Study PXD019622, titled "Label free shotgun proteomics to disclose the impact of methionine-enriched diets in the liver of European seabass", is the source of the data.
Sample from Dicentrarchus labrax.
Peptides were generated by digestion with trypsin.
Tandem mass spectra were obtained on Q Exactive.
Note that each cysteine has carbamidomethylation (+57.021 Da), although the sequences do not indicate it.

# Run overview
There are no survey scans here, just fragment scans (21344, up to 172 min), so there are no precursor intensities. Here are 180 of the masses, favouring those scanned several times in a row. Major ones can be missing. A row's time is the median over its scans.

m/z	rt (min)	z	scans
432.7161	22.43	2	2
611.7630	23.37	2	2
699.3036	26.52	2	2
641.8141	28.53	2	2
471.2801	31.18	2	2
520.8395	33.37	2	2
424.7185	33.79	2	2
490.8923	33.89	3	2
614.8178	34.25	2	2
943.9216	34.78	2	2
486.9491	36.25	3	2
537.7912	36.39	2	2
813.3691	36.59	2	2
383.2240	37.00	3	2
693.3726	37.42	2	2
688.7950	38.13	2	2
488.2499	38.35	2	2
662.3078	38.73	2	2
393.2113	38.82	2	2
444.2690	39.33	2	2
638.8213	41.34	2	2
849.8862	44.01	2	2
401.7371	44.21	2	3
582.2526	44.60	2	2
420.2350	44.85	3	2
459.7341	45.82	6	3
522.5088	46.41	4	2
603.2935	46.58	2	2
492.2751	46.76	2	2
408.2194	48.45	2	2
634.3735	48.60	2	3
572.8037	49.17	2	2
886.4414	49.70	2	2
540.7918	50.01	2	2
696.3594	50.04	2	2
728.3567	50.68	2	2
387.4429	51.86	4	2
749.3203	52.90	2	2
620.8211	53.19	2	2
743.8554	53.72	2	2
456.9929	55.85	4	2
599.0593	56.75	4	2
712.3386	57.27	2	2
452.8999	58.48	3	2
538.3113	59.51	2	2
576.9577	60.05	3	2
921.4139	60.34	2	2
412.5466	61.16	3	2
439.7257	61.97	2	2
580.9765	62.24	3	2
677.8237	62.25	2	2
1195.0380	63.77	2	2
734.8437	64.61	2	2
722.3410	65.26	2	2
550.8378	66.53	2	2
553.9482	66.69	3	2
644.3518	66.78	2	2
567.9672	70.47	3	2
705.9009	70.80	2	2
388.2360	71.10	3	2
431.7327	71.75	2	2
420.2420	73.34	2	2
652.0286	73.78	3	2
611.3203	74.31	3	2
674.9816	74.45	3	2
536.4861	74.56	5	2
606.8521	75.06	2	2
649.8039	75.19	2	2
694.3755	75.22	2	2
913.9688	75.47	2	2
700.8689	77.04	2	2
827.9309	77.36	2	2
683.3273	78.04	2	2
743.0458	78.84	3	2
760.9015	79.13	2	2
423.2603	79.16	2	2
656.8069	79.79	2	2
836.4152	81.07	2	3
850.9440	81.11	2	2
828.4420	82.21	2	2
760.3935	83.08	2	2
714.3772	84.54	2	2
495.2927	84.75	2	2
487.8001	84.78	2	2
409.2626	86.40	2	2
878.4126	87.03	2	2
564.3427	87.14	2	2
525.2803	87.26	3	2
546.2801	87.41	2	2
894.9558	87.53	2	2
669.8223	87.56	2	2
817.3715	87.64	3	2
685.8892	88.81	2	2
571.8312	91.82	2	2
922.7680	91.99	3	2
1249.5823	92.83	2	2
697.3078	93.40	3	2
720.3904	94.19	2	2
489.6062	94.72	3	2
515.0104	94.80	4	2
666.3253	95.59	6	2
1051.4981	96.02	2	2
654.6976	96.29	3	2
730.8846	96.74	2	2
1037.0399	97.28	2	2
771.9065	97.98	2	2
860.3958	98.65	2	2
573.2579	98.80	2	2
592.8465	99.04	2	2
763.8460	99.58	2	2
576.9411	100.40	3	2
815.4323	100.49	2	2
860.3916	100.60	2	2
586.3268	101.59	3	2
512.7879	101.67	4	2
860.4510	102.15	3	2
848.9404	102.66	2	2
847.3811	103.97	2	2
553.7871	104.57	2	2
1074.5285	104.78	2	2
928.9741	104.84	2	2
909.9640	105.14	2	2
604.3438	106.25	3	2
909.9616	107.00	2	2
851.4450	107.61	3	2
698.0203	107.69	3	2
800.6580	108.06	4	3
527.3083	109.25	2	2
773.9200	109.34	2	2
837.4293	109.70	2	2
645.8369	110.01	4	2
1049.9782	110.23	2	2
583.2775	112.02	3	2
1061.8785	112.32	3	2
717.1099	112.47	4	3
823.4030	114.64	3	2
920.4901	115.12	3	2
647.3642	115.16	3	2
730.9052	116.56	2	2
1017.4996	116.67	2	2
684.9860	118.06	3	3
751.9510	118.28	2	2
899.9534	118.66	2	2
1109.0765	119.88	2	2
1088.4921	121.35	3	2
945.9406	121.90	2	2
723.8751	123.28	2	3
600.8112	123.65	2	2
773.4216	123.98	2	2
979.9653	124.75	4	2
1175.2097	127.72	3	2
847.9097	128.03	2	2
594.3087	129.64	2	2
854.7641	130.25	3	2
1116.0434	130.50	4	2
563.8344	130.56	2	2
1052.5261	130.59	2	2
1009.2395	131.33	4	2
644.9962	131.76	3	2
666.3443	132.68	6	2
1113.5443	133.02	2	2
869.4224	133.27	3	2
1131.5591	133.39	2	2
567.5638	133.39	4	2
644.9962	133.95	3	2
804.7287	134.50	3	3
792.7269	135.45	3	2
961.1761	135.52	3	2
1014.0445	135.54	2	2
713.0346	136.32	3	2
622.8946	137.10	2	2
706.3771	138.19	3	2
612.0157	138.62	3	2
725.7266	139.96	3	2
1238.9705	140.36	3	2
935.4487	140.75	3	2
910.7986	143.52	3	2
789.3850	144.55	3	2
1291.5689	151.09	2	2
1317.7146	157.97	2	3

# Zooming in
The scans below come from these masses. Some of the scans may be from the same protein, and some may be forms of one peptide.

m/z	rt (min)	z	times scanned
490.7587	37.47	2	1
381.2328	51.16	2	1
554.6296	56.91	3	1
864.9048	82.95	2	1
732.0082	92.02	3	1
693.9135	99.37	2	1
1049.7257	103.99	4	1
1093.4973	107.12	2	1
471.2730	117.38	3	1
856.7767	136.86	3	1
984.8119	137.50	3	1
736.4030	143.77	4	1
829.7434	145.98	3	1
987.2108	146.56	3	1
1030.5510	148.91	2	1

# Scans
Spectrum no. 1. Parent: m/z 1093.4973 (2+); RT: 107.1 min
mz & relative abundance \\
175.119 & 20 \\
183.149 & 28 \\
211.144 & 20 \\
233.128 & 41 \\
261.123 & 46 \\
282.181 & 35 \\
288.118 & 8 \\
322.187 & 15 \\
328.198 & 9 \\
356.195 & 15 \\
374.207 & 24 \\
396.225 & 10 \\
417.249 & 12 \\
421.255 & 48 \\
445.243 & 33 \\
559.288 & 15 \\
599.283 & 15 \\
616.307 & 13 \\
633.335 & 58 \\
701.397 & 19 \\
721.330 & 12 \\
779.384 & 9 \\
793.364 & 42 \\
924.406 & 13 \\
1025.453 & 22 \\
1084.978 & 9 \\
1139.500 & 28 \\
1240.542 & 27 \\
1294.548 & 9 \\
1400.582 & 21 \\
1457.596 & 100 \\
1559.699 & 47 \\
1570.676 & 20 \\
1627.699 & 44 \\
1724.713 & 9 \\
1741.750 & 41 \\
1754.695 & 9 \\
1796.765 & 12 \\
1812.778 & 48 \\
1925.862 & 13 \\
Fragment ions: y1 at 175.119; internal PI-28 at 183.149; internal PI at 211.144; a2 at 233.128; b2 at 261.123; internal PIA at 282.181; y2 at 322.187; b3-18 at 356.195; b3 at 374.207; internal PIAN at 396.225; a4 at 417.249; y3 at 421.255; b4 at 445.243; b5 at 559.288; b6-17 at 599.283; b6 at 616.307; y5 at 633.335; y6 at 793.364; y7 at 924.406; y8 at 1025.453; precursor-17^2 at 1084.978; y9 at 1139.500; y10 at 1240.542; y11 at 1400.582; y12 at 1457.596; y13 at 1570.676; y14 at 1627.699; y15-17 at 1724.713; y15 at 1741.750; y16 at 1812.778; y17 at 1925.862
Call: YPIANGLGCTNTMCPDVFR (very high, 99%)
From: Alanine--glyoxylate aminotransferase 2, mitochondrial (LOC127370292, A0A8C4HAX1)

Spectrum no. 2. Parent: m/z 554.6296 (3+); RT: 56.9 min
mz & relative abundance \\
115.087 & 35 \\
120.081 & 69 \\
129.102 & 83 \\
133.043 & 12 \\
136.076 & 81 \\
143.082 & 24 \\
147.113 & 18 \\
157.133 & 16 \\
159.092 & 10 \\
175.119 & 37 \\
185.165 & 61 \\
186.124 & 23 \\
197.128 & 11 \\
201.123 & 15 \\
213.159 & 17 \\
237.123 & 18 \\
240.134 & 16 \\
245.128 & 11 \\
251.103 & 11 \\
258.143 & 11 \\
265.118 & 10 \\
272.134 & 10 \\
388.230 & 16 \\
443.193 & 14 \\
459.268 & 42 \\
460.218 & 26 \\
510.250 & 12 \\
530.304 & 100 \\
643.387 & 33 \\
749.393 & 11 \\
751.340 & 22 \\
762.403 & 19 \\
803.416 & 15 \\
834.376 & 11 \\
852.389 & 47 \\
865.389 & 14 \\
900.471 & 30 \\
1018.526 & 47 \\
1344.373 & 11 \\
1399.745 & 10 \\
Fragment ions: internal AA-28 at 115.087; immonium C(cam) at 133.043; immonium Y at 136.076; internal AA at 143.082; y1 at 175.119; a2 at 185.165; b2 at 213.159; internal EK-18 at 240.134; internal EK at 258.143; y2-17 at 272.134; y3 at 388.230; y4 at 459.268; b8^2 at 510.250; y5 at 530.304; y6 at 643.387; b6 at 762.403; y7 at 803.416; y8 at 900.471
Call: VLEKEYPCLAAVNR (very high, 99%)
From: Zgc:152830 (zgc:152830, A0A8C4IL49)

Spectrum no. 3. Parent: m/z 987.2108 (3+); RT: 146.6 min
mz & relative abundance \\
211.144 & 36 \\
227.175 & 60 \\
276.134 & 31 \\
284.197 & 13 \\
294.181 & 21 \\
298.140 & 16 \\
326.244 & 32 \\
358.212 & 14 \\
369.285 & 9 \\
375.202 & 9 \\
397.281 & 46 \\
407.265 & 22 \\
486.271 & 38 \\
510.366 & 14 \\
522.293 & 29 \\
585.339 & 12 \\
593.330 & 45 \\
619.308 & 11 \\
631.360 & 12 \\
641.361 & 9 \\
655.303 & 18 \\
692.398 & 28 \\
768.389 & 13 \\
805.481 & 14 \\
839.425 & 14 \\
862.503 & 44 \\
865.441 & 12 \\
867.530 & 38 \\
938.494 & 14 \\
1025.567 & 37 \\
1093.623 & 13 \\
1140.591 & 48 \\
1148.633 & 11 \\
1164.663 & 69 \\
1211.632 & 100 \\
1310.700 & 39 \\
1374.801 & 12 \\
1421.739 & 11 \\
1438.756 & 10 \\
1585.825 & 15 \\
Fragment ions: internal PI at 211.144; b2 at 227.175; internal FQ at 276.134; internal IVA at 284.197; y2 at 294.181; internal PEA at 298.140; b3 at 326.244; internal PIF at 358.212; a4 at 369.285; internal FQV at 375.202; b4 at 397.281; y3 at 407.265; internal PIFQ at 486.271; b5 at 510.366; y4 at 522.293; internal PIFQV at 585.339; y5 at 593.330; b12^2 at 631.360; y6 at 692.398; y7 at 805.481; y8 at 862.503; b8 at 867.530; y9 at 1025.567; b10 at 1093.623; y10 at 1140.591; b11 at 1164.663; y11 at 1211.632; y12 at 1310.700; b13 at 1374.801; y13-17 at 1421.739; y13 at 1438.756; y14 at 1585.825
Call: IIVAINKDPEAPIFQVADYGLVADLFK (very high, 99%)
From: Electron transfer flavoprotein subunit alpha (etfa, A0A8C4FC33)

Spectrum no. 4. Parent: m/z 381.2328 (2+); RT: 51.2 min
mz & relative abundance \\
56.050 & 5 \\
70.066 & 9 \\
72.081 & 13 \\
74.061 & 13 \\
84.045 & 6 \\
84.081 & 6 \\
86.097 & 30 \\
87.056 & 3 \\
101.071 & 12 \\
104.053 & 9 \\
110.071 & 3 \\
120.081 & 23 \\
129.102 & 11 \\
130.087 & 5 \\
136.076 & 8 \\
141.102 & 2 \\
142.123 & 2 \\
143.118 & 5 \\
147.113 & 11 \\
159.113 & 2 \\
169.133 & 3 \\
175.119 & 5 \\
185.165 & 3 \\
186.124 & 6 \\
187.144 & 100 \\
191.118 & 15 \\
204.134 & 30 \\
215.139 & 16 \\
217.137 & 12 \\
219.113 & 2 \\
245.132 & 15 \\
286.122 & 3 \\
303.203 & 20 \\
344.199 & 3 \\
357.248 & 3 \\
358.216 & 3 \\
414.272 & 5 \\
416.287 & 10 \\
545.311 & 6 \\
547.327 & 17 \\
Fragment ions: immonium V at 72.081; a1 at 74.061; immonium K-17 at 84.081; immonium L/I at 86.097; immonium M at 104.053; y1-18 at 129.102; y1-17 at 130.087; y1 at 147.113; y2-18 at 186.124; a2 at 187.144; y2 at 204.134; b2 at 215.139; internal LM-28 at 217.137; internal LM at 245.132; y3 at 303.203; internal MLV at 344.199; internal LML at 358.216; y4 at 416.287; y5 at 547.327
Call: TLMLVGK (very high, 99%)
From: Zgc:152830 (zgc:152830, A0A8C4IL49)

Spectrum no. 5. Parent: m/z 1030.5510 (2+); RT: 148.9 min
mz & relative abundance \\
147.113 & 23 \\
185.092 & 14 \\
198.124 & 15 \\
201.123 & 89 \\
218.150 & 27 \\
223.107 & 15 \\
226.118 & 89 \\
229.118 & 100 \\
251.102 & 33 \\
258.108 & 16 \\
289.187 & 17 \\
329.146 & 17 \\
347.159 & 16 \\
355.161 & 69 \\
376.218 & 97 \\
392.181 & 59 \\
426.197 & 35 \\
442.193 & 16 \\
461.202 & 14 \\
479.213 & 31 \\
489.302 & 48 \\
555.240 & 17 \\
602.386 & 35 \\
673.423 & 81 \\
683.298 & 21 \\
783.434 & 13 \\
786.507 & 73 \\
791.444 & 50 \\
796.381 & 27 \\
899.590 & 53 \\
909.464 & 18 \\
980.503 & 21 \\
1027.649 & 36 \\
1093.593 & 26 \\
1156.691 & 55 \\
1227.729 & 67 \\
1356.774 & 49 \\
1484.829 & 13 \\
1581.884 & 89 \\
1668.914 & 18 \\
Fragment ions: y1 at 147.113; internal SP at 185.092; internal PQ-28 at 198.124; a2 at 201.123; y2 at 218.150; internal YS-28 at 223.107; internal PQ at 226.118; b2 at 229.118; internal YS at 251.102; internal QE at 258.108; y3 at 289.187; internal QEA at 329.146; internal PQE at 355.161; y4 at 376.218; b3 at 392.181; internal PQEA at 426.197; internal SPQE at 442.193; b4-18 at 461.202; b4 at 479.213; y5 at 489.302; internal PQEAE at 555.240; y6 at 602.386; y7 at 673.423; internal PQEAEQ at 683.298; y8 at 786.507; y15^2 at 791.444; y9 at 899.590; y10 at 1027.649; y11 at 1156.691; y12 at 1227.729; y13 at 1356.774; y14 at 1484.829; y15 at 1581.884; y16 at 1668.914
Call: DLYSPQEAEQLIALISAAK (very high, 99%)
From: protein O-GlcNAcase (ogal, A0A8C4NZR4)

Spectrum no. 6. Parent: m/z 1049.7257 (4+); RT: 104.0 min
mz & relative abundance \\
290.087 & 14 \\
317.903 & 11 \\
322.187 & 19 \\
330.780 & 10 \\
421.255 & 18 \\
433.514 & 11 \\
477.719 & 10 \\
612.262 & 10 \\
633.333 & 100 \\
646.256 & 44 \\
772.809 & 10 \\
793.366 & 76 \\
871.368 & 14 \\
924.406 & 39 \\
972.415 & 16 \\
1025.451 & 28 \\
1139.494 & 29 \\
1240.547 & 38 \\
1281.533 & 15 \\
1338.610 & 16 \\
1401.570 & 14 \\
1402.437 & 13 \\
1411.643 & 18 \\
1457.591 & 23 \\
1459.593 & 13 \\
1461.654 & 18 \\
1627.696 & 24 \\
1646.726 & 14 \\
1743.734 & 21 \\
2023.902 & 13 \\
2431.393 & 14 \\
Fragment ions: y2 at 322.187; y3 at 421.255; y10-17^2 at 612.262; y5 at 633.333; b7 at 646.256; y6 at 793.366; b9 at 871.368; y7 at 924.406; b10 at 972.415; y8 at 1025.451; y9 at 1139.494; y10 at 1240.547; y12 at 1457.591; b15 at 1461.654; y14 at 1627.696; b17 at 1646.726; y18 at 2023.902
Call: GSYHGGSPQTMGLTSNAAYKYPIAN(deam)GLGCTNTMCPDVFR picked at isotope +1 (high, 90%)
From: Alanine--glyoxylate aminotransferase 2, mitochondrial (LOC127370292, A0A8C4HAX1)

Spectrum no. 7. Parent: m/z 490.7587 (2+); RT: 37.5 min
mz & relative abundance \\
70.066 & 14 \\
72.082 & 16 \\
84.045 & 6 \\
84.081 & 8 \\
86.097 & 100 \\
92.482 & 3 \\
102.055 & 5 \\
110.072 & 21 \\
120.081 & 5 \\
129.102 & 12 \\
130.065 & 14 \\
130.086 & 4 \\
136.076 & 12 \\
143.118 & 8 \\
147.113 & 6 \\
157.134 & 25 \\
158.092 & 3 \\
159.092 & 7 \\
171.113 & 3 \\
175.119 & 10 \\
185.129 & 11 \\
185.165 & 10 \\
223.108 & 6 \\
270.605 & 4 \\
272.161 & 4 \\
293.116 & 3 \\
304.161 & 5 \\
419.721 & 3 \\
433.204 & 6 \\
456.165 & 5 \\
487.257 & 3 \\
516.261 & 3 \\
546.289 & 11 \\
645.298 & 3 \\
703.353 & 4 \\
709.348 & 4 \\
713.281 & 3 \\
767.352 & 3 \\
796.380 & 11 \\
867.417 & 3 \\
Fragment ions: immonium E-18 at 84.045; immonium L/I at 86.097; immonium E at 102.055; immonium Y at 136.076; a2 at 157.134; y1-17 at 158.092; y1 at 175.119; b2 at 185.129; b3 at 272.161; y2 at 304.161; y3 at 433.204; y4 at 546.289; y5 at 709.348; y6 at 796.380; y7 at 867.417
Call: LASYIEER (high, 90%)
From: Testis expressed 264, ER-phagy receptor a (tex264a, A0A8C4HLT4)

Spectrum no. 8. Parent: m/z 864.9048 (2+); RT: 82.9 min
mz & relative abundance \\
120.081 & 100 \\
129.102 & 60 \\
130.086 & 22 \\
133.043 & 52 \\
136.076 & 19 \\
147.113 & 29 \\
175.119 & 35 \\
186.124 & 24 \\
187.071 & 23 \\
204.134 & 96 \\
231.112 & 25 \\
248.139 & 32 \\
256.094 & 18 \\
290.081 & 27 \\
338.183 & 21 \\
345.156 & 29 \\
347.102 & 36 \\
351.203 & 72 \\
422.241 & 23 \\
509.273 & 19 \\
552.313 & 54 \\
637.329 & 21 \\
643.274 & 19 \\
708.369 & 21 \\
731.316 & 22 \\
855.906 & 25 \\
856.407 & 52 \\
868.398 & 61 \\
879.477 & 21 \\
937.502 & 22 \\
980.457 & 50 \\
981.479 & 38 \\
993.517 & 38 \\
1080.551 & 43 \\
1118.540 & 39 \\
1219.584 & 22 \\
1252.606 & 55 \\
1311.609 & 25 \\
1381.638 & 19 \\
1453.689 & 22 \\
Fragment ions: immonium F at 120.081; y1-18 at 129.102; y1-17 at 130.086; immonium C(cam) at 133.043; y1 at 147.113; y2-18 at 186.124; y2 at 204.134; a2 at 248.139; b3-18 at 345.156; y3 at 351.203; y4 at 422.241; y5 at 509.273; y7 at 637.329; y8 at 708.369; b6-17 at 731.316; precursor-18^2 at 855.906; y9 at 868.398; y10 at 981.479; y11 at 1118.540; y12 at 1219.584; y14 at 1453.689
Call: QFSFTHICAGASAFGK (high, 90%)
From: Electron transfer flavoprotein subunit alpha (etfa, A0A8C4FC33)

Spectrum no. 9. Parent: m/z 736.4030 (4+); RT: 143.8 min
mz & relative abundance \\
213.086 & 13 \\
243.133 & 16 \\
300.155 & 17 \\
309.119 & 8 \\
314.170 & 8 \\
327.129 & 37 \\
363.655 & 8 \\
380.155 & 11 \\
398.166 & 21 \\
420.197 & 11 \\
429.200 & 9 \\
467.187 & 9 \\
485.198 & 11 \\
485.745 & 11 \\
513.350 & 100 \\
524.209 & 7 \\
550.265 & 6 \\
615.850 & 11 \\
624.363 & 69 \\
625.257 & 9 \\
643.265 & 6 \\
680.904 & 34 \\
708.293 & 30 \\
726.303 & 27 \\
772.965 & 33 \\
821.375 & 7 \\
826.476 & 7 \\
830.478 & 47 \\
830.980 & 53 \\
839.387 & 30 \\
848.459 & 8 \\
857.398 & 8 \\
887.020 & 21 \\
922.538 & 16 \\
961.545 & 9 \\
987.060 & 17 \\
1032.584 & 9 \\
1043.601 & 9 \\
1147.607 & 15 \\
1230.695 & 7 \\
Fragment ions: -
Call: unidentified

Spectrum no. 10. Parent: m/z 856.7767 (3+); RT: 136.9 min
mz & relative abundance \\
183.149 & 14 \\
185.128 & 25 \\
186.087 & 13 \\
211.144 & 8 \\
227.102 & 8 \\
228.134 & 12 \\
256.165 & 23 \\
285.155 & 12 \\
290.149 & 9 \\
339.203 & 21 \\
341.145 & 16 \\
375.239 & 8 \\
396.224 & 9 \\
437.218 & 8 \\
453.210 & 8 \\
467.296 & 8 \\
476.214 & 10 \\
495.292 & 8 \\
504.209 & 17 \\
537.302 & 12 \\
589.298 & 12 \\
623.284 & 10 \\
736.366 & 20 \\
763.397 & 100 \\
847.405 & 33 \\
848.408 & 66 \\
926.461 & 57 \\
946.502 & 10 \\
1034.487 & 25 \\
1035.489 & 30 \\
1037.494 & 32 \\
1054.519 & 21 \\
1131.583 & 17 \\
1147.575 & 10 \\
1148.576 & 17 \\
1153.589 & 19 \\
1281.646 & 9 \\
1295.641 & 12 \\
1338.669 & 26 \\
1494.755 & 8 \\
Fragment ions: internal PI-28 at 183.149; b2 at 185.128; internal QG at 186.087; internal PI at 211.144; internal EP at 227.102; internal VQ at 228.134; b3 at 256.165; internal QGV at 285.155; internal AAF at 290.149; internal PIQ at 339.203; internal PEN at 341.145; internal PIQG at 396.224; internal AAFF at 437.218; internal PIQGV at 495.292; internal YPEN at 504.209; y4 at 537.302; b7 at 736.366; y6 at 763.397; y7 at 926.461; b9 at 946.502; y8-17 at 1037.494; y8 at 1054.519; b11 at 1131.583; y21-17^2 at 1148.576; y9 at 1153.589; y11 at 1281.646; y12 at 1338.669; y14 at 1494.755
Call: IAAFFGEPIQGVGGAVQYPENYLK (very high, 99%)
From: Alanine--glyoxylate aminotransferase 2, mitochondrial (LOC127370292, A0A8C4HAX1)

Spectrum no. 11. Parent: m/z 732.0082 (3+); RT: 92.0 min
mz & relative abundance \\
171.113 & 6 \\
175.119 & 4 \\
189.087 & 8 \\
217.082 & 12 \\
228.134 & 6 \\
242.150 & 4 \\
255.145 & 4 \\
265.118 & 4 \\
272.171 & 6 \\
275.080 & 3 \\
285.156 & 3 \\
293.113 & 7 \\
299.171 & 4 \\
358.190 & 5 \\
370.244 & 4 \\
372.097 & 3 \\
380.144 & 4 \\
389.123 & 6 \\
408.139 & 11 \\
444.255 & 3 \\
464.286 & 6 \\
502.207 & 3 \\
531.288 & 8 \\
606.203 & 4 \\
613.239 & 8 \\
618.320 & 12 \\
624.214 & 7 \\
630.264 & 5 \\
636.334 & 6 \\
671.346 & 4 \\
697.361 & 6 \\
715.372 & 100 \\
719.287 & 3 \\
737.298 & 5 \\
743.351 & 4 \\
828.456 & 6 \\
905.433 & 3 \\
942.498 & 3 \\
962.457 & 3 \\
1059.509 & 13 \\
Fragment ions: y1 at 175.119; a2 at 189.087; b2 at 217.082; internal NL at 228.134; internal LQ at 242.150; y2-17 at 255.145; internal EY-28 at 265.118; y2 at 272.171; internal CN at 275.080; internal EY at 293.113; y7^2 at 358.190; b3 at 380.144; internal CNN at 389.123; internal YED at 408.139; y4 at 444.255; internal CNNL at 502.207; y5 at 531.288; b5-18 at 606.203; y6 at 618.320; b5 at 624.214; y7-18 at 697.361; y7 at 715.372; b6-18 at 719.287; b6 at 737.298; y8 at 828.456; y9 at 942.498
Call: SEYEDILQCNNLPSSATPR (very high, 99%)
From: Zgc:152830 (zgc:152830, A0A8C4IL49)

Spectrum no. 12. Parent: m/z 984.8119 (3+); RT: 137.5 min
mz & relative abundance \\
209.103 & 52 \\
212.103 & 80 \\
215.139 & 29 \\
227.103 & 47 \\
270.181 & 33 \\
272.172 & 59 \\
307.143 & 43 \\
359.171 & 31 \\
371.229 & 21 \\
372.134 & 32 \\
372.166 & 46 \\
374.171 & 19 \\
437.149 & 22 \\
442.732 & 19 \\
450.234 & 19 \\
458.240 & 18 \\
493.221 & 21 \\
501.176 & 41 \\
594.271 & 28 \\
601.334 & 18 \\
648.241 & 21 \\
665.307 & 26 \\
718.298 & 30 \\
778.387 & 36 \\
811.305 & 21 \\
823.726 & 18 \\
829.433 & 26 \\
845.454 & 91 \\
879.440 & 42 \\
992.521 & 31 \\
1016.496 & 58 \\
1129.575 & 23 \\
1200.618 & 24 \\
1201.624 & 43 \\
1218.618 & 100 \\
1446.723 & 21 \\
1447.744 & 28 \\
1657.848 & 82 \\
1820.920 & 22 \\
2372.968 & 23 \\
Fragment ions: b3 at 270.181; y2 at 307.143; internal PNF at 359.171; b4 at 371.229; internal PNC at 372.134; internal CEF at 437.149; internal PNFV at 458.240; y3 at 493.221; internal PNCE at 501.176; y4 at 594.271; internal PNCEF at 648.241; y5 at 665.307; y6 at 778.387; internal PNCEFY at 811.305; y14^2 at 829.433; y7 at 879.440; y8 at 1016.496; y9 at 1129.575; y10 at 1200.618; y14 at 1657.848; y15 at 1820.920
Call: GVLTNPNCEFYPNFVAIHTLATWCK (very high, 99%)
From: protein O-GlcNAcase (ogal, A0A8C4NZR4)

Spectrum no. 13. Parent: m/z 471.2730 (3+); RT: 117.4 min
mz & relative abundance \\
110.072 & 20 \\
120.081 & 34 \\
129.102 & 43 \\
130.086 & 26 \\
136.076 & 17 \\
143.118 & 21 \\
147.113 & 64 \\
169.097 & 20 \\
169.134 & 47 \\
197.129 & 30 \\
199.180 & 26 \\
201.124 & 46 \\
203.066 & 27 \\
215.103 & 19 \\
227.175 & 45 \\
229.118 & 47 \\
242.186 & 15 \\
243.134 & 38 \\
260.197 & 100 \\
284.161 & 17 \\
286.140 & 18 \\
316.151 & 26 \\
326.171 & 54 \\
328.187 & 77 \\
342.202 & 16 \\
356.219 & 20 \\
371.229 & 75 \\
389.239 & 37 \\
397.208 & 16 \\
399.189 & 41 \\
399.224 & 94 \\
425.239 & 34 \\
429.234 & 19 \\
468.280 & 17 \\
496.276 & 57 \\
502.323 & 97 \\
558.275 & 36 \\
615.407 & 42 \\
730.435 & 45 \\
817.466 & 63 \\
Fragment ions: y1-18 at 129.102; y1-17 at 130.086; y1 at 147.113; internal AP at 169.097; internal PV-28 at 169.134; internal PV at 197.129; internal II-28 at 199.180; a2 at 201.124; internal SD at 203.066; internal DV at 215.103; internal II at 227.175; b2 at 229.118; y2-18 at 242.186; internal IE at 243.134; y2 at 260.197; internal PVS at 284.161; internal DVA at 286.140; internal SDI at 316.151; b3 at 328.187; internal DII at 342.202; internal IIE at 356.219; y3-18 at 371.229; y3 at 389.239; internal PVSD at 399.189; b4 at 399.224; internal SDII at 429.234; a5 at 468.280; b5 at 496.276; y4 at 502.323; y5 at 615.407; y6 at 730.435; y7 at 817.466
Call: LDVAPVSDIIEIK (very high, 99%)
From: Electron transfer flavoprotein subunit alpha (etfa, A0A8C4FC33)

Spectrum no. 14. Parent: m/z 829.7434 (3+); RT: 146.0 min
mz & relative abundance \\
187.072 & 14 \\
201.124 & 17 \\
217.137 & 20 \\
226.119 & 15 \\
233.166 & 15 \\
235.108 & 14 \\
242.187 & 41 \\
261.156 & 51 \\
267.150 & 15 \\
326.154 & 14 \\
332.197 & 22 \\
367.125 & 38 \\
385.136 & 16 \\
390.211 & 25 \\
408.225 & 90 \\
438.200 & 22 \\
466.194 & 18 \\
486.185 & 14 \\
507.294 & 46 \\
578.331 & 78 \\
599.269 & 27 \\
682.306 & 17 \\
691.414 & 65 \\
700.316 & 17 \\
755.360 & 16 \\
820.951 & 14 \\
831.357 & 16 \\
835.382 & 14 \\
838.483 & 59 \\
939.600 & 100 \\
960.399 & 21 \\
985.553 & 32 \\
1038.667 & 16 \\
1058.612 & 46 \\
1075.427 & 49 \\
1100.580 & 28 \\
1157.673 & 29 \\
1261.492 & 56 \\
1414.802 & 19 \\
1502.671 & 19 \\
Fragment ions: internal DA at 187.072; b2 at 242.187; y2 at 261.156; internal PPM at 326.154; internal FLA at 332.197; y3 at 408.225; internal PPMC at 486.185; y4 at 507.294; y5 at 578.331; internal PPMCI at 599.269; y6 at 691.414; internal PPMCIT at 700.316; y7 at 838.483; y8 at 985.553; y9 at 1100.580; b13 at 1502.671
Call: IKPPMCITMEDADFFLAVFNK (high, 90%)
From: Alanine--glyoxylate aminotransferase 2, mitochondrial (LOC127370292, A0A8C4HAX1)

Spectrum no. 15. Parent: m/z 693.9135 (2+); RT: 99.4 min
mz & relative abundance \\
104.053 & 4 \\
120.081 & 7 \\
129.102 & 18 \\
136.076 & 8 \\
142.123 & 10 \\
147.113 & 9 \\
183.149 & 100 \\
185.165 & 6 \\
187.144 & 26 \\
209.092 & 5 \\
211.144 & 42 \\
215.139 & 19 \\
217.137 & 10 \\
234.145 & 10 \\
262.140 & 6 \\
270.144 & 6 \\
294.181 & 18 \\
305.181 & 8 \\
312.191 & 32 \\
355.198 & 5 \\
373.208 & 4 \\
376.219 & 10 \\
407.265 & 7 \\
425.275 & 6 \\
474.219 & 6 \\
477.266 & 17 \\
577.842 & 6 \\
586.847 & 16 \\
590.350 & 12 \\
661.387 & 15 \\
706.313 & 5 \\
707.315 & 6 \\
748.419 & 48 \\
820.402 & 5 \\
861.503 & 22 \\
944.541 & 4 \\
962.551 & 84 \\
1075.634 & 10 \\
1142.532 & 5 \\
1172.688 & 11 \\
Fragment ions: y1-18 at 129.102; y1 at 147.113; internal PI-28 at 183.149; a2 at 187.144; internal PI at 211.144; b2 at 215.139; y2 at 234.145; b3-18 at 294.181; y3 at 305.181; b3 at 312.191; internal TLSA at 373.208; y4 at 376.219; b4-18 at 407.265; b4 at 425.275; y5 at 477.266; y12-18^2 at 577.842; y12^2 at 586.847; y6 at 590.350; y7 at 661.387; y8 at 748.419; y9 at 861.503; y10-18 at 944.541; y10 at 962.551; y11 at 1075.634; y12 at 1172.688
Call: LTPITLSAITAASK (very high, 99%)
From: Electron transfer flavoprotein subunit alpha (etfa, A0A8C4FC33)

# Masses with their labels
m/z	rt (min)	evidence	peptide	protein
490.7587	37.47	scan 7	LASYIEER	tex264a
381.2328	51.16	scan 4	TLMLVGK	Zgc:152830 (A0A8C4IL49)
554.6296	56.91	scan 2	VLEKEYPCLAAVNR	Zgc:152830 (A0A8C4IL49)
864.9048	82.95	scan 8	QFSFTHICAGASAFGK	etfa
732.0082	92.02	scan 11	SEYEDILQCNNLPSSATPR	Zgc:152830 (A0A8C4IL49)
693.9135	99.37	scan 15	LTPITLSAITAASK	etfa
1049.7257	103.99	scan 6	GSYHGGSPQTMGLTSNAAYKYPIAN(deam)GLGCTNTMCPDVFR picked at isotope +1	Alanine--glyoxylate aminotransferase 2, mitochondrial (A0A8C4HAX1)
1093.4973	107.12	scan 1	YPIANGLGCTNTMCPDVFR	Alanine--glyoxylate aminotransferase 2, mitochondrial (A0A8C4HAX1)
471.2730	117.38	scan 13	LDVAPVSDIIEIK	etfa
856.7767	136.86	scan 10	IAAFFGEPIQGVGGAVQYPENYLK	Alanine--glyoxylate aminotransferase 2, mitochondrial (A0A8C4HAX1)
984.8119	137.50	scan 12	GVLTNPNCEFYPNFVAIHTLATWCK	ogal
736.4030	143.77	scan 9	unknown	-
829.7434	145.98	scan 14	IKPPMCITMEDADFFLAVFNK	Alanine--glyoxylate aminotransferase 2, mitochondrial (A0A8C4HAX1)
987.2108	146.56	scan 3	IIVAINKDPEAPIFQVADYGLVADLFK	etfa
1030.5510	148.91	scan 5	DLYSPQEAEQLIALISAAK	ogal

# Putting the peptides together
- Scans 1, 6, 10 and 14: 4 peptides of Alanine--glyoxylate aminotransferase 2, mitochondrial (LOC127370292, A0A8C4HAX1). These scans cover residues 200-238, 286-309 and 487-507 of its 516 residues.
- Scans 2, 4 and 11: 3 peptides of Zgc:152830 (zgc:152830, A0A8C4IL49). These scans cover residues 219-232, 258-264 and 437-455 of its 517 residues.
- Scans 3, 8, 13 and 15: 4 peptides of Electron transfer flavoprotein subunit alpha (etfa, A0A8C4FC33). These scans cover residues 34-47, 103-118, 128-140 and 296-322 of its 332 residues.
- Scans 5 and 12: 2 peptides of protein O-GlcNAcase (ogal, A0A8C4NZR4). These scans cover residues 67-85 and 267-291 of its 694 residues.